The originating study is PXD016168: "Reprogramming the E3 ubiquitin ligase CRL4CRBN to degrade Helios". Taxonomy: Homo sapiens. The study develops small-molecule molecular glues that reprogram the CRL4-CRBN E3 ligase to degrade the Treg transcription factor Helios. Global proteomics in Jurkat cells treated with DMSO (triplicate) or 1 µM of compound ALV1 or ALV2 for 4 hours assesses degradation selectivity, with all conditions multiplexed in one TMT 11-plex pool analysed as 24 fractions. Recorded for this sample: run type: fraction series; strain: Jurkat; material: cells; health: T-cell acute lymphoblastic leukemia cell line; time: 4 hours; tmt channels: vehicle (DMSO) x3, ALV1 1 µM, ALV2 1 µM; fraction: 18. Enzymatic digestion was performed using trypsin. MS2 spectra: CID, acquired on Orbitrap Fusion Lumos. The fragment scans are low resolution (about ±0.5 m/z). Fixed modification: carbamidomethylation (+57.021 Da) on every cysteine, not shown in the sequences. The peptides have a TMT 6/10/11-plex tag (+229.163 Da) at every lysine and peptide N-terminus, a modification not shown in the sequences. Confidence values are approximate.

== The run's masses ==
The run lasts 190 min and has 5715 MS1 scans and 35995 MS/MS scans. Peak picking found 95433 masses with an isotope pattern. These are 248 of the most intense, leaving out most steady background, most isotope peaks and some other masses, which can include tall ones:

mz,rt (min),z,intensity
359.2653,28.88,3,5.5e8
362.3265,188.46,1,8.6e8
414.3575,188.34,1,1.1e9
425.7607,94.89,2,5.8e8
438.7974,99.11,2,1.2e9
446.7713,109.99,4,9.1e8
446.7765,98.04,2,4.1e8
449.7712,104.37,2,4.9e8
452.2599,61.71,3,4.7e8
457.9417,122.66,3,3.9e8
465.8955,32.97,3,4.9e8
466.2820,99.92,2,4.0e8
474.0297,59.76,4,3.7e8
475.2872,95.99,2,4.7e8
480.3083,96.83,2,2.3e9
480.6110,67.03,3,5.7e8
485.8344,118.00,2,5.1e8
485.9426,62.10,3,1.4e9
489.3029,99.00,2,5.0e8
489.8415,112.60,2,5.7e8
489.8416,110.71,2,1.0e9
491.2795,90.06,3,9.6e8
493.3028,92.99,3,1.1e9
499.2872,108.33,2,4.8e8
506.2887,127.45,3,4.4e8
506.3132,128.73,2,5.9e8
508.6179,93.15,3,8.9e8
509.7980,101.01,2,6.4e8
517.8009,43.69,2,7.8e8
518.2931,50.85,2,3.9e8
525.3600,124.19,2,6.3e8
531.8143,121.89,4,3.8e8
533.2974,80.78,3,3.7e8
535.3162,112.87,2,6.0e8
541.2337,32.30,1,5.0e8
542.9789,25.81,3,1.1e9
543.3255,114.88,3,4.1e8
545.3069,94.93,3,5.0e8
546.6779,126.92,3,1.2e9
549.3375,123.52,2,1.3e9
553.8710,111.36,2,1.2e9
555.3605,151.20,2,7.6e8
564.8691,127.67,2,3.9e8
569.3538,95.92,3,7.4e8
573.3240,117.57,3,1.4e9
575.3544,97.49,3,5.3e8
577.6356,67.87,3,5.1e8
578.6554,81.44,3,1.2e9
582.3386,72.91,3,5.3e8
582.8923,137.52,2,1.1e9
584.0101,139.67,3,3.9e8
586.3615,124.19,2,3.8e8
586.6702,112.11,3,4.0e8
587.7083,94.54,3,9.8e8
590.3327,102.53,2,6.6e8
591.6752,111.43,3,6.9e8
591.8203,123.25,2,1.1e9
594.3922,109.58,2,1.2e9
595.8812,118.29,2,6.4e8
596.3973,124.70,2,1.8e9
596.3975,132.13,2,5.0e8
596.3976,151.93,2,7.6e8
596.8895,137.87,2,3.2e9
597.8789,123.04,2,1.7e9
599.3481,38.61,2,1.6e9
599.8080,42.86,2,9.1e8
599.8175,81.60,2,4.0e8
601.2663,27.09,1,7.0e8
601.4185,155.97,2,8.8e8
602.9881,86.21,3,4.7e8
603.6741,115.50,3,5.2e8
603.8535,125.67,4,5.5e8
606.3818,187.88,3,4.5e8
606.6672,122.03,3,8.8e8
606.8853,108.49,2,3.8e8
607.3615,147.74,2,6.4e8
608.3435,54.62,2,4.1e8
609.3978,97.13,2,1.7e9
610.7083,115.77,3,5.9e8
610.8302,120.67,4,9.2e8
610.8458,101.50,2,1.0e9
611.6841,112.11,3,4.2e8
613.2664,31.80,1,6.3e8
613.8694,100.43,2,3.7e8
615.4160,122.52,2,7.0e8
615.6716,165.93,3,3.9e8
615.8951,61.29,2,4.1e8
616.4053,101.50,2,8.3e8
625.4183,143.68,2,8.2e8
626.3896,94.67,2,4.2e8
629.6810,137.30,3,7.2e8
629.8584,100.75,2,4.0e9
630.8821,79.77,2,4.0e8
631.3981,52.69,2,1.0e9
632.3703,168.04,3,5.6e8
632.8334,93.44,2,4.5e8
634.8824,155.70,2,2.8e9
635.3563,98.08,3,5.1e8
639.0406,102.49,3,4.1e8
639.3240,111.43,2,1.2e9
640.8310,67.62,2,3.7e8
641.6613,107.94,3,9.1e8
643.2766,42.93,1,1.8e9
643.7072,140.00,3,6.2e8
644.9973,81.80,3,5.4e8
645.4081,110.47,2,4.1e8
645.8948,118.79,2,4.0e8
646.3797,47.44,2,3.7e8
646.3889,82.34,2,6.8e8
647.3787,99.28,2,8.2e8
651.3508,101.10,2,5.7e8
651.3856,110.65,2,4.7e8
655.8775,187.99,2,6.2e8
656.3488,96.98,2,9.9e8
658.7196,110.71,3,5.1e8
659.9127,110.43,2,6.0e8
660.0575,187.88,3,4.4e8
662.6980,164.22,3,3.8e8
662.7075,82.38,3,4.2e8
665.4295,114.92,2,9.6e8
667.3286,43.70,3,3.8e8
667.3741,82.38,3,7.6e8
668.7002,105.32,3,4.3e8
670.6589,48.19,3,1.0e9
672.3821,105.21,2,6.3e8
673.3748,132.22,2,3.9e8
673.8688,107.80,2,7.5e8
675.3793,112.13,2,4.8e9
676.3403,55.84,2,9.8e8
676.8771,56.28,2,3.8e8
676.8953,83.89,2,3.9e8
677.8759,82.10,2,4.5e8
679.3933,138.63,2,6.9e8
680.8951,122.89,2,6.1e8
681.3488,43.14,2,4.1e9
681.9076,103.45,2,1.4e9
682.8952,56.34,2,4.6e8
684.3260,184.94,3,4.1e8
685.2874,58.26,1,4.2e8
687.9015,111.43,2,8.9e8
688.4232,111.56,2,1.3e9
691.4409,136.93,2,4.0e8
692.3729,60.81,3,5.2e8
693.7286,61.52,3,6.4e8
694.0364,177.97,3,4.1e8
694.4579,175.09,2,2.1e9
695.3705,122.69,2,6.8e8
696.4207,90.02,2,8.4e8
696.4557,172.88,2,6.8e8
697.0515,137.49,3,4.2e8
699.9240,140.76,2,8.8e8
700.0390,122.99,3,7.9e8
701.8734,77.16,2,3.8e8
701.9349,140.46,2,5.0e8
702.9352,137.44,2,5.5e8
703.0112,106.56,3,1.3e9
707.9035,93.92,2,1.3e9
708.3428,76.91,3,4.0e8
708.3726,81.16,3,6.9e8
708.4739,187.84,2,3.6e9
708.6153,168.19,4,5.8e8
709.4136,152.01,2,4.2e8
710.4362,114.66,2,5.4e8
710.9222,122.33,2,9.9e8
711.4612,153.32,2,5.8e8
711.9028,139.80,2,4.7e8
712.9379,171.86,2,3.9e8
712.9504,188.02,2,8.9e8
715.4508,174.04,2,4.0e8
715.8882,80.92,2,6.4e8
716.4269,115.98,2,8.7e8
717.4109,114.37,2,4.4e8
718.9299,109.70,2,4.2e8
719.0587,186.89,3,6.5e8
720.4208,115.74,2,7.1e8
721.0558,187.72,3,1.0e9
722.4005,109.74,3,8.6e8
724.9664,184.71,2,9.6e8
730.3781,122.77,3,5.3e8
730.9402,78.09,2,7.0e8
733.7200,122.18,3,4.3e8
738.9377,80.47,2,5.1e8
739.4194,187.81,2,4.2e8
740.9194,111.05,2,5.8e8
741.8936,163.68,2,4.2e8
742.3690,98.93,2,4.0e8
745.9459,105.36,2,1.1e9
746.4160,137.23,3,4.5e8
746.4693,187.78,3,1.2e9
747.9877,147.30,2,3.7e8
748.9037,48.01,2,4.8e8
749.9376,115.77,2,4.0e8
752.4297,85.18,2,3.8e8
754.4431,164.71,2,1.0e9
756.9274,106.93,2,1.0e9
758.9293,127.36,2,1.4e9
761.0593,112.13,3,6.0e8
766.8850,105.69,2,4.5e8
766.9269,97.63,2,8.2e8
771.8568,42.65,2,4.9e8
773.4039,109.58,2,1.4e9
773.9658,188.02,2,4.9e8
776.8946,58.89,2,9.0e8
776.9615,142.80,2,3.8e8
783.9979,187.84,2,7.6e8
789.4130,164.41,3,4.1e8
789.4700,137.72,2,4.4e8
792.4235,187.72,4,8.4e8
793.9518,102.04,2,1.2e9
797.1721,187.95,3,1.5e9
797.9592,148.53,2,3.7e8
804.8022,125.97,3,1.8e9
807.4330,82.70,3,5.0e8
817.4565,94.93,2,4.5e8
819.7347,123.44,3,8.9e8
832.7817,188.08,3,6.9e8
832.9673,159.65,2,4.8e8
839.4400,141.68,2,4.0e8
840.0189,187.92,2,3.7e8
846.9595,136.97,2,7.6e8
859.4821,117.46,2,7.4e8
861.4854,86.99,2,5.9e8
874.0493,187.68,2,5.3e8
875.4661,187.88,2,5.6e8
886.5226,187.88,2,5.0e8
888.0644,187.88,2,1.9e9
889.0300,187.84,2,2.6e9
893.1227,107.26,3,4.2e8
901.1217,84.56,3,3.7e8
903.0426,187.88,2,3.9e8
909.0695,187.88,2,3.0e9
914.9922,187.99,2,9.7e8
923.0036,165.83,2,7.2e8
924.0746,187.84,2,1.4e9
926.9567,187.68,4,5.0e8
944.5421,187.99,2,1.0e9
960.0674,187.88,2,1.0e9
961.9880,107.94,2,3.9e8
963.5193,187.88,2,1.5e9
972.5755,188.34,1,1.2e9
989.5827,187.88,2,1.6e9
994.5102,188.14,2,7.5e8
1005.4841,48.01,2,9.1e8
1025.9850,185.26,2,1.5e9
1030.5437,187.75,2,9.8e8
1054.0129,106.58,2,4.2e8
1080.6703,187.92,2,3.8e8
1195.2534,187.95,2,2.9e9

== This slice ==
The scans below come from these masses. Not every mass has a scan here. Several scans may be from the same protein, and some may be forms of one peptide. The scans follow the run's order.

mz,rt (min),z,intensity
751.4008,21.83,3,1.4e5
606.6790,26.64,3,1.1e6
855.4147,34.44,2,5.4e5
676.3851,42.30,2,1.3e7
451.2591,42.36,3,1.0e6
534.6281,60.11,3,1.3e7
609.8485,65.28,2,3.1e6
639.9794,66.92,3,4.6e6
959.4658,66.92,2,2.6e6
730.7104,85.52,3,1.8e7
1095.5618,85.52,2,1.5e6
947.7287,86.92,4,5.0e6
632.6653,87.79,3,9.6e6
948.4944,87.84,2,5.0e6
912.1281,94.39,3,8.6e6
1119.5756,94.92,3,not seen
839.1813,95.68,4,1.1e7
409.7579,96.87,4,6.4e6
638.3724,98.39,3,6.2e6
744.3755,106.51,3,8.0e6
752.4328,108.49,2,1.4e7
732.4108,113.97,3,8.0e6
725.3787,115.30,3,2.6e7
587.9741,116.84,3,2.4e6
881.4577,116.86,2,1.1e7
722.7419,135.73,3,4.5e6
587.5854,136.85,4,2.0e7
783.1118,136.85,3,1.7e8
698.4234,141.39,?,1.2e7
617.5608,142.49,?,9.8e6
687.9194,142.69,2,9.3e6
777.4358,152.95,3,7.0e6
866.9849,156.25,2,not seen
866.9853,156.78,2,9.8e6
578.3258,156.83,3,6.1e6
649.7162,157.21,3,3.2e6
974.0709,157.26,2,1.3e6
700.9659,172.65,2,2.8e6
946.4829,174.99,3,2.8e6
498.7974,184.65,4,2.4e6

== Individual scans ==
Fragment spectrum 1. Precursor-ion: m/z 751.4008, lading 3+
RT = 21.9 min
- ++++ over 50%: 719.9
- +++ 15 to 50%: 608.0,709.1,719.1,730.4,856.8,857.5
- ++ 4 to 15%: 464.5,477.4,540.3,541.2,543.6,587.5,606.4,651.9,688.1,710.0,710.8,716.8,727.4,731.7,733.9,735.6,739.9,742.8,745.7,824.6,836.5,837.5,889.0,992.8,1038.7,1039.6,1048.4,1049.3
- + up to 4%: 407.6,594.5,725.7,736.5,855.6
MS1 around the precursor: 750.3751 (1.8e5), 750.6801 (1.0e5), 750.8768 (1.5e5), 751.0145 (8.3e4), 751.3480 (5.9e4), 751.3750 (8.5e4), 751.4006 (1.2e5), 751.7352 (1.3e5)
Peaks accounted for: 477.4 [y(2)+ +TK], 606.4 [y(3)+ +E], 735.6 [y(4)+ +E], 836.5 [y(5)+ +T], 1038.7 [y(7)+ +SN[Deamidated]], 719.9 [y(11)++], 587.5 [b(1)+ +K], 407.6 [b(3)++ +PE], 464.5 [b(4)++ +N], 543.6 [b(6)++ +SA], 608.0 [b(7)++ +E], 709.1 [b(9)++ +SN[Deamidated]], 745.7 [precursor-H2O+++], 837.5 [y(5)+ isotope], 1039.6 [y(7)+ isotope]
ID: KPENSAESN[Deamidated]TEETK
Est. probability: 55%
Competing matches: KPEN[Deamidated]SAESNTEETK (prob. 35%)
Localization is not certain.
Protein: Protein SAAL1 (SAAL1, Q96ER3)

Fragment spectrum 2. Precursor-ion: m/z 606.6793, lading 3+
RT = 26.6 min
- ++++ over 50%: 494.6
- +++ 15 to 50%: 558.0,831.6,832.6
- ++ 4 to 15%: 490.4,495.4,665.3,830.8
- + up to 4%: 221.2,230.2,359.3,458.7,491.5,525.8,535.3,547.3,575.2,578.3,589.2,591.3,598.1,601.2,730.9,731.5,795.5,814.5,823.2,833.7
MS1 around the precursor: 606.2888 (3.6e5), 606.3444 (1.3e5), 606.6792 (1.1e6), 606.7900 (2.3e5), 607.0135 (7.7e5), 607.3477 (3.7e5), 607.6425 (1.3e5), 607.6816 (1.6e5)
Peaks accounted for: 490.4 [y(2)+ +NK], 831.6 [y(5)+ +PED], 730.9 [y(9)++], 494.6 [b(5)++], 665.3 [b(8)++ +PED], 491.5 [y(2)+ isotope]
ID: EGVKDPEDNK
Est. probability: 85%
Competing matches: none close
Protein: Intermembrane lipid transfer protein VPS13A (VPS13A, Q96RL7)

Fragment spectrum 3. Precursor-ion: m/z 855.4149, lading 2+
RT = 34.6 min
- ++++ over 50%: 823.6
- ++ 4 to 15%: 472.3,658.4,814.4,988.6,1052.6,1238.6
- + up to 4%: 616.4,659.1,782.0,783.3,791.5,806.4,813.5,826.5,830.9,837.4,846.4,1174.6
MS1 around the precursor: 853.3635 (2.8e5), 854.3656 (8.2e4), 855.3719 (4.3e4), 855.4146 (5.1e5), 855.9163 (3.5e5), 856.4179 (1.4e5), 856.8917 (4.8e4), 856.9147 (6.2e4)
Peaks accounted for: 472.3 [y(4)+], 658.4 [y(6)+ +GE], 616.4 [b(4)+], 1052.6 [b(8)+], 1238.6 [b(10)+ +GE], 846.4 [precursor-H2O++]
ID: GSLEM[Oxidation]SSDGEPLSR
Est. probability: 60%
Competing matches: none close
Protein: Zinc finger protein AEBP2 (AEBP2, Q6ZN18), if the peptide is right

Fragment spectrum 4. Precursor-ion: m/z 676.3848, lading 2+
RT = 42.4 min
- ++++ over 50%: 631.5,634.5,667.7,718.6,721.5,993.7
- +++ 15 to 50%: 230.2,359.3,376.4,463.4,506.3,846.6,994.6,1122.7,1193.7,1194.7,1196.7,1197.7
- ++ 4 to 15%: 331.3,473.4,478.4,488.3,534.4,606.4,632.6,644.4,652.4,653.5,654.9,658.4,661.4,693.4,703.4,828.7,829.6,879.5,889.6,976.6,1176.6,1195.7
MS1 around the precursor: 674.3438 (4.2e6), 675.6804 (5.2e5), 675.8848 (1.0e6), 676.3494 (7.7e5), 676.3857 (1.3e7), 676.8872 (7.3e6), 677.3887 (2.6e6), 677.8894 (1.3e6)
Peaks accounted for: 376.4 [y(1)+ +K], 463.4 [y(2)+ +S], 534.4 [y(3)+ +A], 631.5 [y(4)+ +P], 718.6 [y(5)+ +S], 846.6 [y(6)+ +Q], 993.7 [y(7)+ +F], 359.3 [b(1)+ +E], 506.3 [b(2)+ +F], 634.5 [b(3)+ +Q], 721.5 [b(4)+ +S], 889.6 [b(6)+ +PA], 976.6 [b(7)+ +S], 828.7 [y(6)-H2O+], 829.6 [y(6)-NH3+], 488.3 [b(2)-H2O+], 703.4 [b(4)-H2O+], 331.3 [a(1)+], 478.4 [a(2)+], 606.4 [a(3)+], 693.4 [a(4)+], 667.7 [precursor-H2O++], 632.6 [y(4)+ isotope], 994.6 [y(7)+ isotope]
ID: EFQSPASK
Est. probability: 99%
Competing matches: none close
Protein: Speckle targeted PIP5K1A-regulated poly(A) polymerase (TUT1, Q9H6E5)

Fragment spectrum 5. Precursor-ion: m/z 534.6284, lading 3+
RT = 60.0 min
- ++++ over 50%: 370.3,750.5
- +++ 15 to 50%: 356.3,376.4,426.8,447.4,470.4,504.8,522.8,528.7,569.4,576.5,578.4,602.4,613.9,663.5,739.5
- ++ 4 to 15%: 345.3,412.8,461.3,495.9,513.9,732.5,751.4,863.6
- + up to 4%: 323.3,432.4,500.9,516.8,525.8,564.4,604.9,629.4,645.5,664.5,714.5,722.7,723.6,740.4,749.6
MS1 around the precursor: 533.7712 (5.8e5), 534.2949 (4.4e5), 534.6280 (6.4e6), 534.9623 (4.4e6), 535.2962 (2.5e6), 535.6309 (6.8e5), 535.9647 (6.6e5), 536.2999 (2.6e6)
Peaks accounted for: 376.4 [y(1)+ +K], 447.4 [y(2)+ +A], 576.5 [y(3)+ +E], 663.5 [y(4)+ +S], 750.5 [y(5)+ +S], 863.6 [y(6)+ +I], 432.4 [y(6)++], 500.9 [y(7)++ +H], 629.4 [y(9)++ +WA], 345.3 [b(1)+ +D], 602.4 [b(3)+ +WA], 739.5 [b(4)+ +H], 370.3 [b(4)++], 426.8 [b(5)++ +I], 470.4 [b(6)++ +S], 513.9 [b(7)++ +S], 578.4 [b(8)++ +E], 613.9 [b(9)++ +A], 645.5 [y(4)-H2O+], 732.5 [y(5)-H2O+], 461.3 [b(6)-H2O++], 504.8 [b(7)-H2O++], 569.4 [b(8)-H2O++], 604.9 [b(9)-H2O++], 528.7 [precursor-H2O+++], 664.5 [y(4)+ isotope], 740.4 [b(4)+ isotope], 751.4 [y(5)+ isotope]
ID: DWAHISSEAK
Est. probability: 99%
Competing matches: none close
Protein: MAP kinase-interacting serine/threonine-protein kinase 1 (MKNK1, Q9BUB5)

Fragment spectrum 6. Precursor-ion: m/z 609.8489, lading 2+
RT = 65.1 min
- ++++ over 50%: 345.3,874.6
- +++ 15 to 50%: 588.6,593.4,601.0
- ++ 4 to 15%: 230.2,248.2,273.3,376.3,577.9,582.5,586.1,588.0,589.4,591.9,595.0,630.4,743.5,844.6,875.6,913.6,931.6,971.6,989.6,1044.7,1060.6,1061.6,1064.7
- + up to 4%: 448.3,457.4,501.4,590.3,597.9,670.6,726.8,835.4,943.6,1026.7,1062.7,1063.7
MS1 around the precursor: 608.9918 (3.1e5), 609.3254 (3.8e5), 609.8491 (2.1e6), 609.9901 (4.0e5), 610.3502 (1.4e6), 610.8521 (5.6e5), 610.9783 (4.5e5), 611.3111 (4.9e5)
Peaks accounted for: 874.6 [y(8)+], 345.3 [b(1)+ +N[Deamidated]], 501.4 [b(3)+ +GV], 630.4 [b(4)+ +E], 743.5 [b(5)+ +L], 844.6 [b(6)+ +T], 931.6 [b(7)+ +S], 1044.7 [b(8)+ +L], 913.6 [b(7)-H2O+], 1026.7 [b(8)-H2O+], 601.0 [precursor-H2O++], 875.6 [y(8)+ isotope]
ID: N[Deamidated]GVELTSLR
Est. probability: 99%
Competing matches: none close
Protein: GRIP1-associated protein 1 (GRIPAP1, Q4V328)

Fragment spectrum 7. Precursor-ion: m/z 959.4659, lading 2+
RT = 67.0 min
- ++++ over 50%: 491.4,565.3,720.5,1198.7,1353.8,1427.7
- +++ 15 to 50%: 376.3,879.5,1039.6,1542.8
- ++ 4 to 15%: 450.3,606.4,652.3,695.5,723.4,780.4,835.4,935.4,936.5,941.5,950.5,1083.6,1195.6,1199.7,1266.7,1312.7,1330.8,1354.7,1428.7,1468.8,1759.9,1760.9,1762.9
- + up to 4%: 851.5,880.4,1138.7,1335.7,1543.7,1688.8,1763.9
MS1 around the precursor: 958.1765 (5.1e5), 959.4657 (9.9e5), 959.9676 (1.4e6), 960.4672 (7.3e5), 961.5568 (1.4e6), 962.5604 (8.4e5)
Peaks accounted for: 376.3 [y(1)+ +K], 491.4 [y(2)+ +D], 606.4 [y(3)+ +N[Deamidated]], 720.5 [y(5)+ +GG], 835.4 [y(6)+ +D], 1039.6 [y(8)+ +GF], 1138.7 [y(9)+ +V], 1195.6 [y(10)+ +G], 1266.7 [y(11)+ +A], 1353.8 [y(12)+ +S], 1468.8 [y(13)+ +D], 450.3 [b(2)+ +GY], 565.3 [b(3)+ +D], 652.3 [b(4)+ +S], 723.4 [b(5)+ +A], 780.4 [b(6)+ +G], 879.5 [b(7)+ +V], 936.5 [b(8)+ +G], 1083.6 [b(9)+ +F], 1198.7 [b(10)+ +D], 1312.7 [b(12)+ +GG], 1427.7 [b(13)+ +N[Deamidated]], 1542.8 [b(14)+ +D], 1335.7 [y(12)-H2O+], 695.5 [a(5)+], 851.5 [a(7)+], 950.5 [precursor-H2O++], 880.4 [b(7)+ isotope], 1199.7 [b(10)+ isotope], 1354.7 [y(12)+ isotope], 1428.7 [b(13)+ isotope], 1543.7 [b(14)+ isotope]
ID: GYDSAGVGFDGGN[Deamidated]DK
Est. probability: 99%
Competing matches: none close
Protein: Glutamine--fructose-6-phosphate aminotransferase [isomerizing] 1 (GFPT1, Q06210)

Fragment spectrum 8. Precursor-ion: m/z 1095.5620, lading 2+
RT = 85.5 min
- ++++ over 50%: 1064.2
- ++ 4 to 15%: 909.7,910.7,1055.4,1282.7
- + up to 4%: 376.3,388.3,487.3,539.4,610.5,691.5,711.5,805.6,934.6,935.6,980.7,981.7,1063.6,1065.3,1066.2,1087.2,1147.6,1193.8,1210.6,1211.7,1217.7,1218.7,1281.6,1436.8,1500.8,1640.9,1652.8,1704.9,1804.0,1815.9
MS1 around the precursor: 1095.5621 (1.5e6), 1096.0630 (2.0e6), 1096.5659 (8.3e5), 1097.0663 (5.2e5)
Peaks accounted for: 539.4 [y(2)+ +YK], 610.5 [y(3)+ +A], 711.5 [y(4)+ +T], 909.7 [y(6)+ +PT], 980.7 [y(7)+ +A], 388.3 [b(2)+ +SA], 487.3 [b(3)+ +V], 691.5 [b(5)+ +GF], 805.6 [b(6)+ +N], 934.6 [b(7)+ +E], 1210.6 [b(9)+ +M[Oxidation]E], 1281.6 [b(10)+ +A], 1063.6 [b(8)-H2O+]
ID: SAVGFNEM[Oxidation]EAPTTAYK
Est. probability: 99%
Competing matches: none close
Protein: Hematopoietic lineage cell-specific protein (HCLS1, P14317)

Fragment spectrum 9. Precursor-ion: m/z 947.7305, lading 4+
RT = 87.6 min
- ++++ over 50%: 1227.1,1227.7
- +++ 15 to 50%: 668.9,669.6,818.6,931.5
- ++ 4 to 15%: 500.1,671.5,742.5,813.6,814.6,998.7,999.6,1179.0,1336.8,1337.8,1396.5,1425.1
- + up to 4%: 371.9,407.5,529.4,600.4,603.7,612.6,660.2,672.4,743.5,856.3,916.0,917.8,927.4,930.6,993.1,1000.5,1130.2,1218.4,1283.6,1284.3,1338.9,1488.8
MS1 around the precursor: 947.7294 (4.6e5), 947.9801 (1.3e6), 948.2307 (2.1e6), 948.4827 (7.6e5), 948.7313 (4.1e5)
Peaks accounted for: 1227.1 [y(24)++], 529.4 [b(3)+ +DLA], 600.4 [b(4)+ +A], 671.5 [b(5)+ +A], 742.5 [b(6)+ +A], 813.6 [b(7)+ +A], 998.7 [b(9)+ +QG], 1336.8 [b(12)+ +PQL], 668.9 [b(12)++], 672.4 [b(5)+ isotope], 743.5 [b(6)+ isotope], 814.6 [b(7)+ isotope], 999.6 [b(9)+ isotope]
ID: DLAAAAAQGPQLPPPQAQPQPSGTGGGVSGQDRYDR
Est. probability: 90%
Competing matches: none close
Protein: Interferon regulatory factor 2-binding protein 1 (IRF2BP1, Q8IU81)

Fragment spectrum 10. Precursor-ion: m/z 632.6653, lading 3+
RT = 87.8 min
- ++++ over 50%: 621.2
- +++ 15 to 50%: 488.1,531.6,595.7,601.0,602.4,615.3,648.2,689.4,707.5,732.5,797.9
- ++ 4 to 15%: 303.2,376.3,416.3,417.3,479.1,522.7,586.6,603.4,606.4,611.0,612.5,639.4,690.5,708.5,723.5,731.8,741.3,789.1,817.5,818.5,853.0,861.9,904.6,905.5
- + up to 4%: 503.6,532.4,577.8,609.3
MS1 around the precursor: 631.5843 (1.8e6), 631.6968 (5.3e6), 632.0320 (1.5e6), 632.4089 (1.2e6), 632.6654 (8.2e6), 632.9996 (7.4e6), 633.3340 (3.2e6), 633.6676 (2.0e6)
Peaks accounted for: 303.2 [y(2)+ +QR], 416.3 [y(3)+ +L], 602.4 [y(4)+ +W], 689.4 [y(5)+ +S], 817.5 [y(6)+ +Q], 904.6 [y(7)+ +S], 595.7 [y(10)++ +PST], 606.4 [b(3)+ +VYN], 707.5 [b(4)+ +T], 648.2 [b(10)++], 797.9 [b(12)++ +WL], 488.1 [b(7)-H2O++], 531.6 [b(8)-H2O++], 603.4 [y(4)+ isotope], 708.5 [b(4)+ isotope]
ID: VYNTPSTSQSWLQR
Est. probability: 99%
Competing matches: none close
Protein: Zinc finger protein AEBP2 (AEBP2, Q6ZN18)

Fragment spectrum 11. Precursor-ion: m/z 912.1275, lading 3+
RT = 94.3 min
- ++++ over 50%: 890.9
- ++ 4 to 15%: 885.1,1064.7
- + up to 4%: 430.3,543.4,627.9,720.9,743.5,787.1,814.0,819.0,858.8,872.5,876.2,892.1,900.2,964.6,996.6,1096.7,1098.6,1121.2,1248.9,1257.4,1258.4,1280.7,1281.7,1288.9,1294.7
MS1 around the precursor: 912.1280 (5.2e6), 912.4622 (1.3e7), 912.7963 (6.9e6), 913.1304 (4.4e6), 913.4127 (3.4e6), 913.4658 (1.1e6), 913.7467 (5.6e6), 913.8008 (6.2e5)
Peaks accounted for: 743.5 [y(8)+], 1098.6 [y(11)+ +PEE], 627.9 [y(12)++ +R], 720.9 [y(14)++ +GE], 1096.7 [y(20)++], 430.3 [b(2)+ +SL], 543.4 [b(3)+ +L], 1294.7 [b(9)+]
ID: SLLPNYTM[Oxidation]EGERPEEGVAGGLNR
Est. probability: 90%
Competing matches: none close
Protein: Ribosome quality control complex subunit TCF25 (TCF25, Q9BQ70)

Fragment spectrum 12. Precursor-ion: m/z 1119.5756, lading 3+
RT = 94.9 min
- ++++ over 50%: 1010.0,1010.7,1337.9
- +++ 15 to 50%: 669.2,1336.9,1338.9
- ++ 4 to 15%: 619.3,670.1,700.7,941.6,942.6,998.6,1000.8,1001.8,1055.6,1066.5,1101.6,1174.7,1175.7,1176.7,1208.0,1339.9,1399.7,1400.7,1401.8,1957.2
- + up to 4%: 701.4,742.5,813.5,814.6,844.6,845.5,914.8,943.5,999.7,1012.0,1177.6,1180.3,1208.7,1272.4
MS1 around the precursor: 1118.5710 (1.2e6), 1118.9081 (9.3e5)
Peaks accounted for: 1174.7 [y(13)+], 1399.7 [y(15)+ +PQ], 700.7 [y(15)++], 1010.0 [y(21)++], 742.5 [b(6)+], 813.5 [b(7)+ +A], 941.6 [b(8)+ +Q], 998.6 [b(9)+ +G], 1336.9 [b(12)+ +PQL], 669.2 [b(12)++], 701.4 [y(7)-NH3+], 1000.8 [y(21)-H2O++]
ID: DLAAAAAQGPQLPPPQAQPQPSGTGGGVSGQDR isolated at M+3
Est. probability: 70%
Competing matches: DLAAAAAQGPQLPPPQAQPQPSGTGGGVSGQ[Deamidated]DR isolated at M+2 (prob. 5%); DLAAAAAQGPQLPPPQ[Deamidated]AQPQPSGTGGGVSGQDR isolated at M+2 (prob. 5%)
Either deamidation, or the instrument picked a heavier isotope.
Protein: Interferon regulatory factor 2-binding protein 1 (IRF2BP1, Q8IU81), if the peptide is right

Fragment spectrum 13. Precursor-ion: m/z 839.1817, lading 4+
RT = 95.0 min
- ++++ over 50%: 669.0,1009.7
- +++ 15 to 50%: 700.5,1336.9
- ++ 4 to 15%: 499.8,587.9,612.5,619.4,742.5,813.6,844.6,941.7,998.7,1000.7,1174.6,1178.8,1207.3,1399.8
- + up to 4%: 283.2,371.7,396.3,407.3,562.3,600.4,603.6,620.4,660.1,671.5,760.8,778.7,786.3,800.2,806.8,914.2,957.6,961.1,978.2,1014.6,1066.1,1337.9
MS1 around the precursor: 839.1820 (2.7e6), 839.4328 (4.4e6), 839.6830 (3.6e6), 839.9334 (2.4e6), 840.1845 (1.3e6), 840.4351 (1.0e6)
Compared with scan 9, the neutral mass is about 434.20 Da lighter. The peaks in common include that scan's b(4)+, b(5)+, b(6)+, b(7)+, b(9)+, b(12)+ and b(12)++. Moved by the same mass, divided by the ion's charge: that scan's y(24)++ to 1009.7 (y(21)++ here).
Peaks accounted for: 562.3 [y(5)+], 1174.6 [y(13)+], 587.9 [y(13)++], 1399.8 [y(15)+ +PQ], 1009.7 [y(21)++], 1066.1 [y(22)++ +L], 1178.8 [y(24)++ +PQ], 1207.3 [y(25)++ +G], 600.4 [b(4)+], 671.5 [b(5)+ +A], 742.5 [b(6)+ +A], 813.6 [b(7)+ +A], 941.7 [b(8)+ +Q], 998.7 [b(9)+ +G], 499.8 [b(9)++], 612.5 [b(11)++ +PQ], 1336.9 [b(12)+ +L], 669.0 [b(12)++], 1000.7 [y(21)-H2O++], 700.5 [y(15)++ or y(7)-H2O+], 1337.9 [b(12)+ isotope]
ID: DLAAAAAQGPQLPPPQAQPQPSGTGGGVSGQDR
Est. probability: 90%
Competing matches: none close
Protein: Interferon regulatory factor 2-binding protein 1 (IRF2BP1, Q8IU81)

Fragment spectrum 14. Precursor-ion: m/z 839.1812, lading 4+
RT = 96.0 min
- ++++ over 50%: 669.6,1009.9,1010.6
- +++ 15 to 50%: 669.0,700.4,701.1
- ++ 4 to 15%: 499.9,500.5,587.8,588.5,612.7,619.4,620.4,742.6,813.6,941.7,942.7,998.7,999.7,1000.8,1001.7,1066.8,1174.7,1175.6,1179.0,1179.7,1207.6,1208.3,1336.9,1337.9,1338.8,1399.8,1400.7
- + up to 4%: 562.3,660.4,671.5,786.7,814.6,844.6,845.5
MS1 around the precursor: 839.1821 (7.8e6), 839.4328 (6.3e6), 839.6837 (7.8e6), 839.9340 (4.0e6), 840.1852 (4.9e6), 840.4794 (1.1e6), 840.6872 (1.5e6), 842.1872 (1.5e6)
The same precursor as scan 13. Recurring here: scan 13's b(11)++, b(12)+, b(12)++, y(5)+, y(13)+, y(13)++, y(15)+ and y(21)++.
Peaks accounted for: 562.3 [y(5)+], 1174.7 [y(13)+], 587.8 [y(13)++], 1399.8 [y(15)+ +PQ], 1009.9 [y(21)++], 671.5 [b(5)+], 742.6 [b(6)+ +A], 813.6 [b(7)+ +A], 941.7 [b(8)+ +Q], 998.7 [b(9)+ +G], 612.7 [b(11)++ +PQ], 1336.9 [b(12)+ +L], 669.0 [b(12)++], 700.4 [y(7)-H2O+ or y(15)++], 942.7 [b(8)+ isotope], 999.7 [b(9)+ isotope], 1175.6 [y(13)+ isotope]
ID: DLAAAAAQGPQLPPPQAQPQPSGTGGGVSGQDR
Est. probability: 90%
Competing matches: none close
Protein: Interferon regulatory factor 2-binding protein 1 (IRF2BP1, Q8IU81)

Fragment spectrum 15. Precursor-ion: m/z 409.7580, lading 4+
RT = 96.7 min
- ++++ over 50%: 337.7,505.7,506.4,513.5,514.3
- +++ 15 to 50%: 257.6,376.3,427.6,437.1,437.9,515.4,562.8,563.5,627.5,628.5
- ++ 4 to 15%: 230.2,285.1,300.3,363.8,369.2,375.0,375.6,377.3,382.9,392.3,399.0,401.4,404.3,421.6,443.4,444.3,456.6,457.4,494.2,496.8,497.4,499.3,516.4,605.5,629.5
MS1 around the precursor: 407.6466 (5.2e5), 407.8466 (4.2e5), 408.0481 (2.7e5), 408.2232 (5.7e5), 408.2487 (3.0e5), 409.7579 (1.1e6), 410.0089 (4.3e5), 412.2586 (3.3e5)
Peaks accounted for: 376.3 [y(1)+ +K], 513.5 [y(2)+ +H], 437.1 [y(5)++ +FLV], 505.7 [y(6)++ +H], 337.7 [y(6)+++], 399.0 [y(8)+++ +AI], 443.4 [b(2)+ +VN], 514.3 [b(3)+ +A], 627.5 [b(4)+ +I], 382.9 [b(5)++ +H], 456.6 [b(6)++ +F], 562.8 [b(8)++ +LV], 497.4 [b(3)-NH3+], 377.3 [y(1)+ isotope]
ID: VNAIHFLVHK
Est. probability: 99%
Competing matches: none close
Protein: Rho GTPase-activating protein 10 (ARHGAP10, A1A4S6)

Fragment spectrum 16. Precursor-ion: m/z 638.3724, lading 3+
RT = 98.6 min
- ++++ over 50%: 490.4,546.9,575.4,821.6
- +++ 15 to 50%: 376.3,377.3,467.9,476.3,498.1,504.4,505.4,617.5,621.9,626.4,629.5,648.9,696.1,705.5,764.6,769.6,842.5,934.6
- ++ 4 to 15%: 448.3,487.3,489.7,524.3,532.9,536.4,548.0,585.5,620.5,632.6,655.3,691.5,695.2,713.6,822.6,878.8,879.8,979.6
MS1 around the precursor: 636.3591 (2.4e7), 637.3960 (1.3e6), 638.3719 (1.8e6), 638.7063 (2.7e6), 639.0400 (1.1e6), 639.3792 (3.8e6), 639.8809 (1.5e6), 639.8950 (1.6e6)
Peaks accounted for: 376.3 [y(1)+ +K], 504.4 [y(2)+ +Q], 617.5 [y(3)+ +L], 764.6 [y(4)+ +F], 821.6 [y(5)+ +G], 934.6 [y(6)+ +L], 467.9 [y(6)++], 536.4 [y(7)++ +H], 585.5 [b(3)+ +QNI], 842.5 [b(5)+ +QE], 979.6 [b(6)+ +H], 490.4 [b(6)++], 546.9 [b(7)++ +L], 575.4 [b(8)++ +G], 648.9 [b(9)++ +F], 705.5 [b(10)++ +L], 487.3 [y(2)-NH3+], 769.6 [b(11)++ or y(11)-H2O++], 632.6 [precursor-H2O+++], 505.4 [y(2)+ isotope], 822.6 [y(5)+ isotope]
ID: QNIQEHLGFLQK
Est. probability: 99%
Competing matches: none close
Protein: Serine/threonine-protein kinase ATR (ATR, Q13535)

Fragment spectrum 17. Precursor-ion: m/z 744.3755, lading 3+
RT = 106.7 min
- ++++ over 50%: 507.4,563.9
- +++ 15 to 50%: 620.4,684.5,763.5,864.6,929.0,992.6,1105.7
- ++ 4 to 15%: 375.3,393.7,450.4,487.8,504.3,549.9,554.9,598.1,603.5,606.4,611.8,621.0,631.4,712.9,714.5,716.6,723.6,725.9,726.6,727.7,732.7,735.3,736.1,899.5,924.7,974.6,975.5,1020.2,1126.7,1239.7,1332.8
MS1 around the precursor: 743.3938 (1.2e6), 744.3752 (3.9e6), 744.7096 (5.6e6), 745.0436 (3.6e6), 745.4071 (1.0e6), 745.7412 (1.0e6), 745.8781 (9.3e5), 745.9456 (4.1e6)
Peaks accounted for: 375.3 [y(3)+ +SIR], 504.3 [y(4)+ +E], 603.5 [y(5)+ +V], 763.5 [y(6)+ +C], 864.6 [y(7)+ +T], 992.6 [y(8)+ +Q], 1105.7 [y(9)+ +L], 1332.8 [y(11)+ +NL], 723.6 [y(12)++ +I], 393.7 [b(5)++], 899.5 [b(6)+ +I], 450.4 [b(6)++], 507.4 [b(7)++ +N], 1126.7 [b(8)+ +L], 563.9 [b(8)++], 1239.7 [b(9)+ +L], 620.4 [b(9)++], 684.5 [b(10)++ +Q], 735.3 [b(11)++ +T], 929.0 [b(14)++ +CVE], 974.6 [y(8)-H2O+], 487.8 [y(8)-H2O++], 714.5 [y(12)-H2O++], 554.9 [b(8)-H2O++], 725.9 [b(11)-H2O++], 1020.2 [b(16)-H2O++]
ID: GCHSDINLLQTCVESIR
Est. probability: 99%
Competing matches: none close
Protein: Kinesin-like protein KIF14 (KIF14, Q15058)

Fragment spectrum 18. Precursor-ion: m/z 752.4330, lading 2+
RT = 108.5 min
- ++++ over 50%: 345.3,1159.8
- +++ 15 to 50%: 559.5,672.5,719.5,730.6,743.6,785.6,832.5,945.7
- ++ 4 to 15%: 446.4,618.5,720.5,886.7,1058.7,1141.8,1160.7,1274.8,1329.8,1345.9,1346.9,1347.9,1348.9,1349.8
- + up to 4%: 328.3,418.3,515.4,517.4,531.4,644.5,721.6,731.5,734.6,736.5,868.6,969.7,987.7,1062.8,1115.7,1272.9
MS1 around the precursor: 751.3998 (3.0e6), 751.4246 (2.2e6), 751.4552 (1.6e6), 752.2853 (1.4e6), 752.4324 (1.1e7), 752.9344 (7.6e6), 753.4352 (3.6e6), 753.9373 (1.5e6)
Peaks accounted for: 517.4 [y(5)+], 618.5 [y(6)+ +T], 719.5 [y(7)+ +T], 832.5 [y(8)+ +L], 945.7 [y(9)+ +I], 1058.7 [y(10)+ +L], 1159.8 [y(11)+ +T], 446.4 [b(2)+ +DT], 559.5 [b(3)+ +L], 672.5 [b(4)+ +I], 785.6 [b(5)+ +L], 886.7 [b(6)+ +T], 987.7 [b(7)+ +T], 1272.9 [b(10)+ +GDI], 1329.8 [b(11)+ +G], 328.3 [y(3)-NH3+], 868.6 [b(6)-H2O+], 969.7 [b(7)-H2O+], 418.3 [a(2)+], 531.4 [a(3)+], 644.5 [a(4)+], 345.3 [b(1)+ or y(3)+], 743.6 [precursor-H2O++], 720.5 [y(7)+ isotope], 1160.7 [y(11)+ isotope]
ID: DTLILTTGDIGR
Est. probability: 99%
Competing matches: none close
Protein: Serine/threonine-protein kinase ATR (ATR, Q13535)

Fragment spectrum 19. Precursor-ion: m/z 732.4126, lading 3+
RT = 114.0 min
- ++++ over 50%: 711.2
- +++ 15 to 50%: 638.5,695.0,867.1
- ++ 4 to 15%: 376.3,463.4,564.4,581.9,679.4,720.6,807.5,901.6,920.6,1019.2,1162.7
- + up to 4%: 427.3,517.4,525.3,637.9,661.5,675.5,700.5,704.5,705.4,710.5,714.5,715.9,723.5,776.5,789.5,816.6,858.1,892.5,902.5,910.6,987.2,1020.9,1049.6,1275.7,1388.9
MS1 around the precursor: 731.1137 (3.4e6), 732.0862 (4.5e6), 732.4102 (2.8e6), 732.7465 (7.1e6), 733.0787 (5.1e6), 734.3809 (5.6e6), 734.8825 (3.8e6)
Peaks accounted for: 376.3 [y(1)+ +K], 463.4 [y(2)+ +S], 564.4 [y(3)+ +T], 679.4 [y(4)+ +D], 807.5 [y(5)+ +Q], 920.6 [y(6)+ +L], 710.5 [y(11)++], 675.5 [b(5)+], 776.5 [b(6)+ +T], 1049.6 [b(9)+ +SEG], 525.3 [b(9)++], 1162.7 [b(10)+ +L], 581.9 [b(10)++], 1275.7 [b(11)+ +L], 638.5 [b(11)++], 1388.9 [b(12)+ +L], 695.0 [b(12)++], 816.6 [b(14)++ +QD], 867.1 [b(15)++ +T], 910.6 [b(16)++ +S], 661.5 [y(4)-H2O+], 789.5 [y(5)-H2O+], 901.6 [b(16)-H2O++]
ID: TSVSATSEGLLLQDTSK
Est. probability: 99%
Competing matches: none close
Protein: Protein ABHD18 (ABHD18, Q0P651)

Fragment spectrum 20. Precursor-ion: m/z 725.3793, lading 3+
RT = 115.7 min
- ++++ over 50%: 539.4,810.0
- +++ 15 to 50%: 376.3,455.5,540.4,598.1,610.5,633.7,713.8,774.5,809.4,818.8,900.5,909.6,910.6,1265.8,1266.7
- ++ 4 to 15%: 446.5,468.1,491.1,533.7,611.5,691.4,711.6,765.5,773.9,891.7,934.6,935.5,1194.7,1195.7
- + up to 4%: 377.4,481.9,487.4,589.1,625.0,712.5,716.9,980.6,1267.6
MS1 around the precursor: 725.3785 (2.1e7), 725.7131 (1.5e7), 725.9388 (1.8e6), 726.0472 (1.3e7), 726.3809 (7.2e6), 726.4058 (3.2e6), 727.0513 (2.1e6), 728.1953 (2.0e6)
Relative to scan 8, this peptide measures about 15.99 Da lighter. The peaks in common include scan 8's b(3)+, b(5)+, b(7)+, y(2)+, y(3)+, y(4)+, y(6)+ and y(7)+. Shifted by that mass: scan 8's b(9)+ to 1194.7, b(10)+ to 1265.8.
Peaks accounted for: 376.3 [y(1)+ +K], 539.4 [y(2)+ +Y], 610.5 [y(3)+ +A], 711.6 [y(4)+ +T], 909.6 [y(6)+ +PT], 455.5 [y(6)++], 980.6 [y(7)+ +A], 491.1 [y(7)++], 487.4 [b(3)+ +SAV], 691.4 [b(5)+ +GF], 934.6 [b(7)+ +NE], 533.7 [b(8)++ +M], 1194.7 [b(9)+ +E], 598.1 [b(9)++], 1265.8 [b(10)+ +A], 633.7 [b(10)++], 818.8 [b(14)++], 773.9 [b(13)-H2O++], 809.4 [b(14)-H2O++], 377.4 [y(1)+ isotope], 540.4 [y(2)+ isotope], 611.5 [y(3)+ isotope], 712.5 [y(4)+ isotope], 910.6 [y(6)+ isotope]
ID: SAVGFNEMEAPTTAYK
Est. probability: 99%
Competing matches: none close
Protein: Hematopoietic lineage cell-specific protein (HCLS1, P14317)

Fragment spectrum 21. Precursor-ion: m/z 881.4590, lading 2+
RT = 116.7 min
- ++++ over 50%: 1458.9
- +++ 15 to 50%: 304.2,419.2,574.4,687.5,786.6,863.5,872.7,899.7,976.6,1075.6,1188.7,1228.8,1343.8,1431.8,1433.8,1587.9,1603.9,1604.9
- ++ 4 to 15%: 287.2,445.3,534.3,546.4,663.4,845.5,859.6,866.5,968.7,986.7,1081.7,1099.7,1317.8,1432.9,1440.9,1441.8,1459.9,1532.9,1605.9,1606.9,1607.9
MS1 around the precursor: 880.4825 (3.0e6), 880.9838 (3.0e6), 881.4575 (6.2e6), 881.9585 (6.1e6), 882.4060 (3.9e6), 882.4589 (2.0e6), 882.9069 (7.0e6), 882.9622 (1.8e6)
Peaks accounted for: 304.2 [y(2)+ +ER], 419.2 [y(3)+ +D], 534.3 [y(4)+ +D], 663.4 [y(5)+ +E], 863.5 [y(7)+ +SL], 976.6 [y(8)+ +L], 1075.6 [y(9)+ +V], 1188.7 [y(10)+ +L], 1317.8 [y(11)+ +E], 1431.8 [y(12)+ +N], 445.3 [b(2)+ +TN], 574.4 [b(3)+ +E], 687.5 [b(4)+ +L], 786.6 [b(5)+ +V], 899.7 [b(6)+ +L], 986.7 [b(7)+ +S], 1099.7 [b(8)+ +L], 1228.8 [b(9)+ +E], 1343.8 [b(10)+ +D], 1458.9 [b(11)+ +D], 1587.9 [b(12)+ +E], 287.2 [y(2)-NH3+], 845.5 [y(7)-H2O+], 968.7 [b(7)-H2O+], 1081.7 [b(8)-H2O+], 1440.9 [b(11)-H2O+], 1441.8 [b(11)-NH3+], 546.4 [a(3)+], 872.7 [precursor-H2O++], 1432.9 [y(12)+ isotope], 1459.9 [b(11)+ isotope]
ID: TNELVLSLEDDER
Est. probability: 99%
Competing matches: none close
Protein: UPF0538 protein C2orf76 (C2orf76, Q3KRA6)

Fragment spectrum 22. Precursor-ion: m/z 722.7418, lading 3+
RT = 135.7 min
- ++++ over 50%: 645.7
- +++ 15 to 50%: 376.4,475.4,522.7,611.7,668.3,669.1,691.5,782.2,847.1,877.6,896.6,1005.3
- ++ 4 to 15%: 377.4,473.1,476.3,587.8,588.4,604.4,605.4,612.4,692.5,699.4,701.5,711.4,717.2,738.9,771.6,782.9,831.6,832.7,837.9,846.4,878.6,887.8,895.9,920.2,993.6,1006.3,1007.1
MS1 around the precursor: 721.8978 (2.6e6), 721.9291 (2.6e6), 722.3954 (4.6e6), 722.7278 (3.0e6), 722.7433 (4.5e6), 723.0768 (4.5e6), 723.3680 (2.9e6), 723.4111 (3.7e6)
Peaks accounted for: 376.4 [y(1)+ +K], 475.4 [y(2)+ +V], 604.4 [y(3)+ +E], 691.5 [y(4)+ +S], 877.6 [y(5)+ +W], 473.1 [b(4)++], 522.7 [b(5)++ +V], 645.7 [b(7)++ +MD], 782.2 [b(9)++ +WS], 846.4 [b(10)++ +E], 377.4 [y(1)+ isotope], 476.3 [y(2)+ isotope], 605.4 [y(3)+ isotope], 692.5 [y(4)+ isotope], 878.6 [y(5)+ isotope]
ID: VKEEVMDWSEVK
Est. probability: 99%
Competing matches: none close
Protein: Box C/D snoRNA protein 1 (ZNHIT6, Q9NWK9)

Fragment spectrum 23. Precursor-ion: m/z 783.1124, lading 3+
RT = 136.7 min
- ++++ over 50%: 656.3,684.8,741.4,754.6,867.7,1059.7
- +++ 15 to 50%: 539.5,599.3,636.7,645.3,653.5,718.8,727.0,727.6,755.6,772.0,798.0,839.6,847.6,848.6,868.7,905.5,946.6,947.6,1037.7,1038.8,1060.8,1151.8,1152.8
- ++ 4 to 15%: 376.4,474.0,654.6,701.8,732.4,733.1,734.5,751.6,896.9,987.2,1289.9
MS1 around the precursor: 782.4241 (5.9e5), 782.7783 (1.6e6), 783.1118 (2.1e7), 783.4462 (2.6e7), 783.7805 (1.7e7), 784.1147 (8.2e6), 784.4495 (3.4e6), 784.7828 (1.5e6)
Peaks accounted for: 376.4 [y(1)+ +K], 539.5 [y(2)+ +Y], 653.5 [y(3)+ +N], 754.6 [y(4)+ +T], 867.7 [y(5)+ +I], 1037.7 [y(7)+ +GI], 1151.8 [y(8)+ +N], 645.3 [y(9)++ +H], 701.8 [y(10)++ +I], 734.5 [b(4)+], 847.6 [b(5)+ +I], 946.6 [b(6)+ +V], 474.0 [b(6)++], 1059.7 [b(7)+ +I], 599.3 [b(8)++ +H], 656.3 [b(9)++ +N], 684.8 [b(10)++ +G], 741.4 [b(11)++ +I], 654.6 [y(3)+ isotope], 755.6 [y(4)+ isotope], 868.7 [y(5)+ isotope], 947.6 [b(6)+ isotope]
ID: NNEFIVIHNGIITNYK
Est. probability: 99%
Competing matches: none close
Protein: Glutamine--fructose-6-phosphate aminotransferase [isomerizing] 1 (GFPT1, Q06210)

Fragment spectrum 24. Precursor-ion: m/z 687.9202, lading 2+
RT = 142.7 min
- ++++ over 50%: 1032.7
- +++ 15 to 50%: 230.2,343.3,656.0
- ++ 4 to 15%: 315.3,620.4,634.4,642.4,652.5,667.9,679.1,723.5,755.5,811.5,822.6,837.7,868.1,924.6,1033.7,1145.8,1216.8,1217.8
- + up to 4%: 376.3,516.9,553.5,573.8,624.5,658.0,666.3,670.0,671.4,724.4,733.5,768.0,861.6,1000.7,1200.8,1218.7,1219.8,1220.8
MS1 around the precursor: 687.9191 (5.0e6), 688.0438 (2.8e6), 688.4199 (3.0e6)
Peaks accounted for: 723.5 [y(6)+], 822.6 [y(7)+ +V], 1032.7 [y(9)+ +PL], 343.3 [b(1)+ +L], 553.5 [b(3)+ +PL], 652.5 [b(4)+ +V], 837.7 [b(6)+ +GQ], 1000.7 [b(7)+ +Y], 1200.8 [b(9)+ +SL], 634.4 [b(4)-H2O+], 315.3 [a(1)+], 679.1 [precursor-H2O++], 724.4 [y(6)+ isotope], 1033.7 [y(9)+ isotope]
ID: LPLVGQYSLR
Est. probability: 99%
Competing matches: none close
Protein: Cyclin-dependent kinase 10 (CDK10, Q15131)

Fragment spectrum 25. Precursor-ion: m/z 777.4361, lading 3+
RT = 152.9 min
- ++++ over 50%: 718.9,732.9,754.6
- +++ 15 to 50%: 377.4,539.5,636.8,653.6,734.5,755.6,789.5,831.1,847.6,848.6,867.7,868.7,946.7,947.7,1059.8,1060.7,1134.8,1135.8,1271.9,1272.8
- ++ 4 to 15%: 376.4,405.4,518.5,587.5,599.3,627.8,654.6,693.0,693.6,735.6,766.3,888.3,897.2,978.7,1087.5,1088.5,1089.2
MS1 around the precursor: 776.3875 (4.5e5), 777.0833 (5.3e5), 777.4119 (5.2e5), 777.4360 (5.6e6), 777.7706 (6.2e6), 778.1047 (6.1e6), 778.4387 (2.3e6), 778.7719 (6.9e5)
Relative to scan 23, this peptide measures about 17.03 Da lighter. The peaks in common include scan 23's b(6)+, b(7)+, b(8)++, y(1)+, y(2)+, y(3)+, y(4)+ and y(5)+. Moved by the same mass, divided by the ion's charge: scan 23's y(8)+ to 1134.8, y(9)++ to 636.8, y(10)++ to 693.0.
Peaks accounted for: 376.4 [y(1)+ +K], 539.5 [y(2)+ +Y], 653.6 [y(3)+ +N], 754.6 [y(4)+ +T], 867.7 [y(5)+ +I], 1134.8 [y(8)+ +N[Ammonia-loss]GI], 1271.9 [y(9)+ +H], 636.8 [y(9)++], 693.0 [y(10)++ +I], 587.5 [b(3)+ +NNE], 734.5 [b(4)+ +F], 847.6 [b(5)+ +I], 946.7 [b(6)+ +V], 1059.8 [b(7)+ +I], 599.3 [b(8)++ +H], 654.6 [y(3)+ isotope], 735.6 [b(4)+ isotope], 755.6 [y(4)+ isotope], 848.6 [b(5)+ isotope], 868.7 [y(5)+ isotope], 947.7 [b(6)+ isotope]
ID: NNEFIVIHN[Ammonia-loss]GIITNYK
Est. probability: 70%
Competing matches: none close
Protein: Glutamine--fructose-6-phosphate aminotransferase [isomerizing] 1 (GFPT1, Q06210), if the peptide is right

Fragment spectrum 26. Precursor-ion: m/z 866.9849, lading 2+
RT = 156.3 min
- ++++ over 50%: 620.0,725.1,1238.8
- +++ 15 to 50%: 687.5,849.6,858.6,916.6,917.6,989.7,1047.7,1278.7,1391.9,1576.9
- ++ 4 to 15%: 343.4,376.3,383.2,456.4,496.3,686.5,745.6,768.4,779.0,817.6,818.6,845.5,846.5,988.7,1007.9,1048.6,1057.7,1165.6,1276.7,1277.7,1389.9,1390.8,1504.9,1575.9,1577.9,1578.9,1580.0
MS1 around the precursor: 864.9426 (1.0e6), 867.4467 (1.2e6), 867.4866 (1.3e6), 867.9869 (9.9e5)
Peaks accounted for: 817.6 [y(7)+], 988.7 [y(9)+ +GN], 1277.7 [y(11)+ +CE], 1390.8 [y(12)+ +I], 343.4 [b(1)+ +L], 456.4 [b(2)+ +I], 745.6 [b(4)+ +CE], 916.6 [b(6)+ +GN]
ID: LICEGNPYVLGIR
Est. probability: 90%
Competing matches: none close
Protein: Pyridine nucleotide-disulfide oxidoreductase domain-containing protein 1 (PYROXD1, Q8WU10)

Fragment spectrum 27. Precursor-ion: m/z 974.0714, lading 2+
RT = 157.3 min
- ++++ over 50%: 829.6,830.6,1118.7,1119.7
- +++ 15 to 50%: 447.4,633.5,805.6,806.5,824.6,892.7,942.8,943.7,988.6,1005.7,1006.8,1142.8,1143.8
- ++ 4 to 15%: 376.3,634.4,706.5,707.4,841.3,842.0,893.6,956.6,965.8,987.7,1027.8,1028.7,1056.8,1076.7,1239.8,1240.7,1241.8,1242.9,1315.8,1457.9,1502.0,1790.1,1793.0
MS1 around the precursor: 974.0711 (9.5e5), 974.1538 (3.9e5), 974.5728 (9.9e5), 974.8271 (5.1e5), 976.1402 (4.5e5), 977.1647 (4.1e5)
Peaks accounted for: 376.3 [y(1)+ +K], 447.4 [y(2)+ +A], 633.5 [y(4)+ +GE], 829.6 [y(6)+ +PV], 942.8 [y(7)+ +I], 1142.8 [y(9)+ +SI], 1241.8 [y(10)+ +V], 706.5 [b(5)+], 805.6 [b(6)+ +V], 892.7 [b(7)+ +S], 1005.7 [b(8)+ +I], 1118.7 [b(9)+ +I], 987.7 [b(8)-H2O+], 988.6 [b(8)-NH3+], 830.6 [y(6)+ isotope], 943.7 [y(7)+ isotope]
ID: NFGGTVSIIPVGEAK
Est. probability: 99%
Competing matches: none close
Protein: Kinesin-like protein KIF14 (KIF14, Q15058)

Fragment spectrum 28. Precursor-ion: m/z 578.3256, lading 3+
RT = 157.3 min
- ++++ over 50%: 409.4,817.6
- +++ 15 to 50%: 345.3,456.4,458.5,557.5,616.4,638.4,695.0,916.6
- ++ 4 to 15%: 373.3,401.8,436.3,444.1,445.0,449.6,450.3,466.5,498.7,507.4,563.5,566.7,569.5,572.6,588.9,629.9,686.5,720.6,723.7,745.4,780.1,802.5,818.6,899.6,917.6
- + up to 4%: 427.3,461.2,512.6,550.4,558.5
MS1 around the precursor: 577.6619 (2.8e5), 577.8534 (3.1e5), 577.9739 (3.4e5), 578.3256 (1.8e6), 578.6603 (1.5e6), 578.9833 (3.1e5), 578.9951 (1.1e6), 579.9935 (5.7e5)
The same neutral mass as scan 26, in a different charge state. Recurring here: scan 26's b(2)+, b(4)+, b(6)+ and y(7)+.
Peaks accounted for: 345.3 [y(3)+ +GIR], 557.5 [y(5)+ +VL], 720.6 [y(6)+ +Y], 817.6 [y(7)+ +P], 409.4 [y(7)++], 466.5 [y(8)++ +N], 456.4 [b(2)+ +LI], 616.4 [b(3)+ +C], 745.4 [b(4)+ +E], 802.5 [b(5)+ +G], 401.8 [b(5)++], 916.6 [b(6)+ +N], 507.4 [b(7)++ +P], 588.9 [b(8)++ +Y], 638.4 [b(9)++ +V], 695.0 [b(10)++ +L], 723.7 [b(11)++ +G], 780.1 [b(12)++ +I], 550.4 [y(10)-H2O++], 899.6 [b(6)-NH3+], 458.5 [y(4)+ or b(6)++], 558.5 [y(5)+ isotope], 818.6 [y(7)+ isotope], 917.6 [b(6)+ isotope]
ID: LICEGNPYVLGIR
Est. probability: 99%
Competing matches: none close
Protein: Pyridine nucleotide-disulfide oxidoreductase domain-containing protein 1 (PYROXD1, Q8WU10)

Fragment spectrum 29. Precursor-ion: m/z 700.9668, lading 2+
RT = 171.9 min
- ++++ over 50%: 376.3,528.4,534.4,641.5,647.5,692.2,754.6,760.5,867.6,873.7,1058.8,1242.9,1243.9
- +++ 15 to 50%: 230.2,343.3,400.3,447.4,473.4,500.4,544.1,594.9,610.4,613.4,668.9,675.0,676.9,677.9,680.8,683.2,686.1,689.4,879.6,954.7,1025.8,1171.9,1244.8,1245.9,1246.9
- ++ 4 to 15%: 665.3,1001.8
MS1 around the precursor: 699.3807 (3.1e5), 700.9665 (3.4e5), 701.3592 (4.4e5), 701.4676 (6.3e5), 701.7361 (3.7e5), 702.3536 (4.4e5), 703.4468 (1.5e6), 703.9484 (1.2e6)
Peaks accounted for: 376.3 [y(1)+ +K], 447.4 [y(2)+ +A], 534.4 [y(3)+ +S], 647.5 [y(4)+ +L], 760.5 [y(5)+ +L], 873.7 [y(6)+ +L], 1001.8 [y(7)+ +Q], 1058.8 [y(8)+ +G], 343.3 [b(1)+ +L], 400.3 [b(2)+ +G], 528.4 [b(3)+ +Q], 641.5 [b(4)+ +L], 754.6 [b(5)+ +L], 867.6 [b(6)+ +L], 954.7 [b(7)+ +S], 1025.8 [b(8)+ +A], 500.4 [a(3)+], 613.4 [a(4)+], 692.2 [precursor-H2O++]
ID: LGQLLLSAK
Est. probability: 99%
Competing matches: none close
Protein: Serine/threonine-protein kinase ATR (ATR, Q13535)

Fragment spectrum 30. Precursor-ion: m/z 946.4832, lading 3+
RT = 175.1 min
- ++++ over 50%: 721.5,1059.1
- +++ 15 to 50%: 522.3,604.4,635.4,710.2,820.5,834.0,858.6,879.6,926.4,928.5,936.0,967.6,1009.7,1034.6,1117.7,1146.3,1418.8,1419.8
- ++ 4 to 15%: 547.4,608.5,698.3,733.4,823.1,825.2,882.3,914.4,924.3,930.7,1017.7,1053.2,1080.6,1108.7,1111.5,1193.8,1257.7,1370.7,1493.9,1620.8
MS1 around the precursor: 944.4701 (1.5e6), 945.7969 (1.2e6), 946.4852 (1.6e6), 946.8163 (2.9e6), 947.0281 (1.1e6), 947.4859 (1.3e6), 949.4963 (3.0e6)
Peaks accounted for: 547.4 [y(5)+], 604.4 [y(6)+ +G], 733.4 [y(7)+ +E], 820.5 [y(8)+ +S], 967.6 [y(9)+ +F], 1080.6 [y(10)+ +L], 1193.8 [y(11)+ +L], 1419.8 [y(13)+ +PE], 882.3 [y(16)++ +VDE], 1059.1 [y(19)++ +PPC], 608.5 [b(3)+ +QHL], 721.5 [b(4)+ +L], 1418.8 [b(10)+], 823.1 [b(12)++ +PE], 879.6 [b(13)++ +L], 936.0 [b(14)++ +L], 1009.7 [b(15)++ +F], 1053.2 [b(16)++ +S], 1117.7 [b(17)++ +E], 1146.3 [b(18)++ +G], 1108.7 [b(17)-H2O++], 710.2 [b(10)++ or y(13)++]
ID: QHLLPPCVDEPELLFSEGPSTSR
Est. probability: 99%
Competing matches: none close
Protein: Forkhead box protein M1 (FOXM1, Q08050)

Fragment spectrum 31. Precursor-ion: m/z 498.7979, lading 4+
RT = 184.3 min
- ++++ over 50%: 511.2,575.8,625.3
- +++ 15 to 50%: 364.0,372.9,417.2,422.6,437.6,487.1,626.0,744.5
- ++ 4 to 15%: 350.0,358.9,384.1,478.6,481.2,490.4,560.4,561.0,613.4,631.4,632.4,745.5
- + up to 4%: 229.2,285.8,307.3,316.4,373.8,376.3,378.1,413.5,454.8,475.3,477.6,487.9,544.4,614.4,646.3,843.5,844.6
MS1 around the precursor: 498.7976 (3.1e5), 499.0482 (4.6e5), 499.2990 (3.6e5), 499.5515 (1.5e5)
Peaks accounted for: 376.3 [y(1)+ +K], 364.0 [y(4)++ +RPP], 437.6 [y(5)++ +F], 511.2 [y(6)++ +F], 575.8 [y(7)++ +E], 384.1 [y(7)+++], 625.3 [y(8)++ +V], 417.2 [y(8)+++], 454.8 [y(9)+++ +I], 631.4 [b(4)+], 744.5 [b(5)+ +I], 372.9 [b(5)++], 843.5 [b(6)+ +V], 422.6 [b(6)++], 487.1 [b(7)++ +E], 560.4 [b(8)++ +F], 613.4 [b(4)-H2O+], 632.4 [b(4)+ isotope], 745.5 [b(5)+ isotope]
ID: TVNSIVEFFRPPK
Est. probability: 99%
Competing matches: none close
Protein: Intermembrane lipid transfer protein VPS13A (VPS13A, Q96RL7)

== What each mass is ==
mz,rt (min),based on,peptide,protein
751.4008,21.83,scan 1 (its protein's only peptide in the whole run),KPENSAESN[Deamidated]TEETK (site uncertain),SAAL1 (rests on one peptide)
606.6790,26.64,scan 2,EGVKDPEDNK,VPS13A
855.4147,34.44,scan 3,GSLEM[Oxidation]SSDGEPLSR (uncertain),"AEBP2, if the peptide is right"
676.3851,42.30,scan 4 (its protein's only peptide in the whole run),EFQSPASK,TUT1 (rests on one peptide)
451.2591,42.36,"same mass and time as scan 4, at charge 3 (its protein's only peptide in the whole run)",EFQSPASK,TUT1 (rests on one peptide)
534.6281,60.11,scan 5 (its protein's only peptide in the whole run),DWAHISSEAK,MKNK1 (rests on one peptide)
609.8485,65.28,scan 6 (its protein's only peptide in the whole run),N[Deamidated]GVELTSLR,GRIPAP1 (rests on one peptide)
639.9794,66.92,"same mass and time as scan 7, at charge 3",GYDSAGVGFDGGN[Deamidated]DK,GFPT1
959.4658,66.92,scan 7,GYDSAGVGFDGGN[Deamidated]DK,GFPT1
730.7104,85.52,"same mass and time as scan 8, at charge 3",SAVGFNEM[Oxidation]EAPTTAYK,HCLS1
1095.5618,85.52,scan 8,SAVGFNEM[Oxidation]EAPTTAYK,HCLS1
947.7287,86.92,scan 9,DLAAAAAQGPQLPPPQAQPQPSGTGGGVSGQDRYDR,IRF2BP1
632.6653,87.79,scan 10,VYNTPSTSQSWLQR,AEBP2
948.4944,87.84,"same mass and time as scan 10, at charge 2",VYNTPSTSQSWLQR,AEBP2
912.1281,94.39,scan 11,SLLPNYTM[Oxidation]EGERPEEGVAGGLNR,TCF25
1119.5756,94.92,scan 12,DLAAAAAQGPQLPPPQAQPQPSGTGGGVSGQDR isolated at M+3 (uncertain),"IRF2BP1, if the peptide is right"
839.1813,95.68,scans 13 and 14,DLAAAAAQGPQLPPPQAQPQPSGTGGGVSGQDR,IRF2BP1
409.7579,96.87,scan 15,VNAIHFLVHK,ARHGAP10
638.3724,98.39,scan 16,QNIQEHLGFLQK,ATR
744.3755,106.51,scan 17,GCHSDINLLQTCVESIR,KIF14
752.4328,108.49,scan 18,DTLILTTGDIGR,ATR
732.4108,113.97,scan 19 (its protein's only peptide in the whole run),TSVSATSEGLLLQDTSK,ABHD18 (rests on one peptide)
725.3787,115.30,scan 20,SAVGFNEMEAPTTAYK,HCLS1
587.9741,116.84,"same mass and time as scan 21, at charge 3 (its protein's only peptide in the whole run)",TNELVLSLEDDER,C2orf76 (rests on one peptide)
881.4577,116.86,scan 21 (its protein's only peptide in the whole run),TNELVLSLEDDER,C2orf76 (rests on one peptide)
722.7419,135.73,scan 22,VKEEVMDWSEVK,ZNHIT6
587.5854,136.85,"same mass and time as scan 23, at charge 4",NNEFIVIHNGIITNYK,GFPT1
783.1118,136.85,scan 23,NNEFIVIHNGIITNYK,GFPT1
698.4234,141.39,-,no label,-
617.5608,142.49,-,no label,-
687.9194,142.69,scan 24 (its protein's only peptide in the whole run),LPLVGQYSLR,CDK10 (rests on one peptide)
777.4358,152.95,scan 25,NNEFIVIHN[Ammonia-loss]GIITNYK (uncertain),"GFPT1, if the peptide is right"
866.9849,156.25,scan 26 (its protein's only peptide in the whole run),LICEGNPYVLGIR,PYROXD1 (rests on one peptide)
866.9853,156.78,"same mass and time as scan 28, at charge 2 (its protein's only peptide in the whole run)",LICEGNPYVLGIR,PYROXD1 (rests on one peptide)
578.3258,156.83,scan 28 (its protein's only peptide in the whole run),LICEGNPYVLGIR,PYROXD1 (rests on one peptide)
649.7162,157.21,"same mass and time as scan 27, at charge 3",NFGGTVSIIPVGEAK,KIF14
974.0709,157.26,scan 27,NFGGTVSIIPVGEAK,KIF14
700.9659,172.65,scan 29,LGQLLLSAK,ATR
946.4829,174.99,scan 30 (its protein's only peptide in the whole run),QHLLPPCVDEPELLFSEGPSTSR,FOXM1 (rests on one peptide)
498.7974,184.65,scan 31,TVNSIVEFFRPPK,VPS13A

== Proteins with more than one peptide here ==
- Scans 2 and 31: 2 peptides of Intermembrane lipid transfer protein VPS13A (VPS13A, Q96RL7). These scans cover residues 419-428 and 597-609 of its 3174 residues.
- Scans 7 and 23: 2 peptides of Glutamine--fructose-6-phosphate aminotransferase [isomerizing] 1 (GFPT1, Q06210). These scans cover residues 34-48 and 115-130 of its 699 residues. Scan 25 may belong here too.
- Scans 9, 13 and 14: 2 peptides of Interferon regulatory factor 2-binding protein 1 (IRF2BP1, Q8IU81). These scans cover residues 79-114 of its 584 residues. Scan 12 may belong here too.
- Scans 16, 18 and 29: 3 peptides of Serine/threonine-protein kinase ATR (ATR, Q13535). These scans cover residues 867-878, 1667-1678 and 1804-1812 of its 2644 residues.
- Scans 17 and 27: 2 peptides of Kinesin-like protein KIF14 (KIF14, Q15058). These scans cover residues 854-868 and 1523-1539 of its 1648 residues.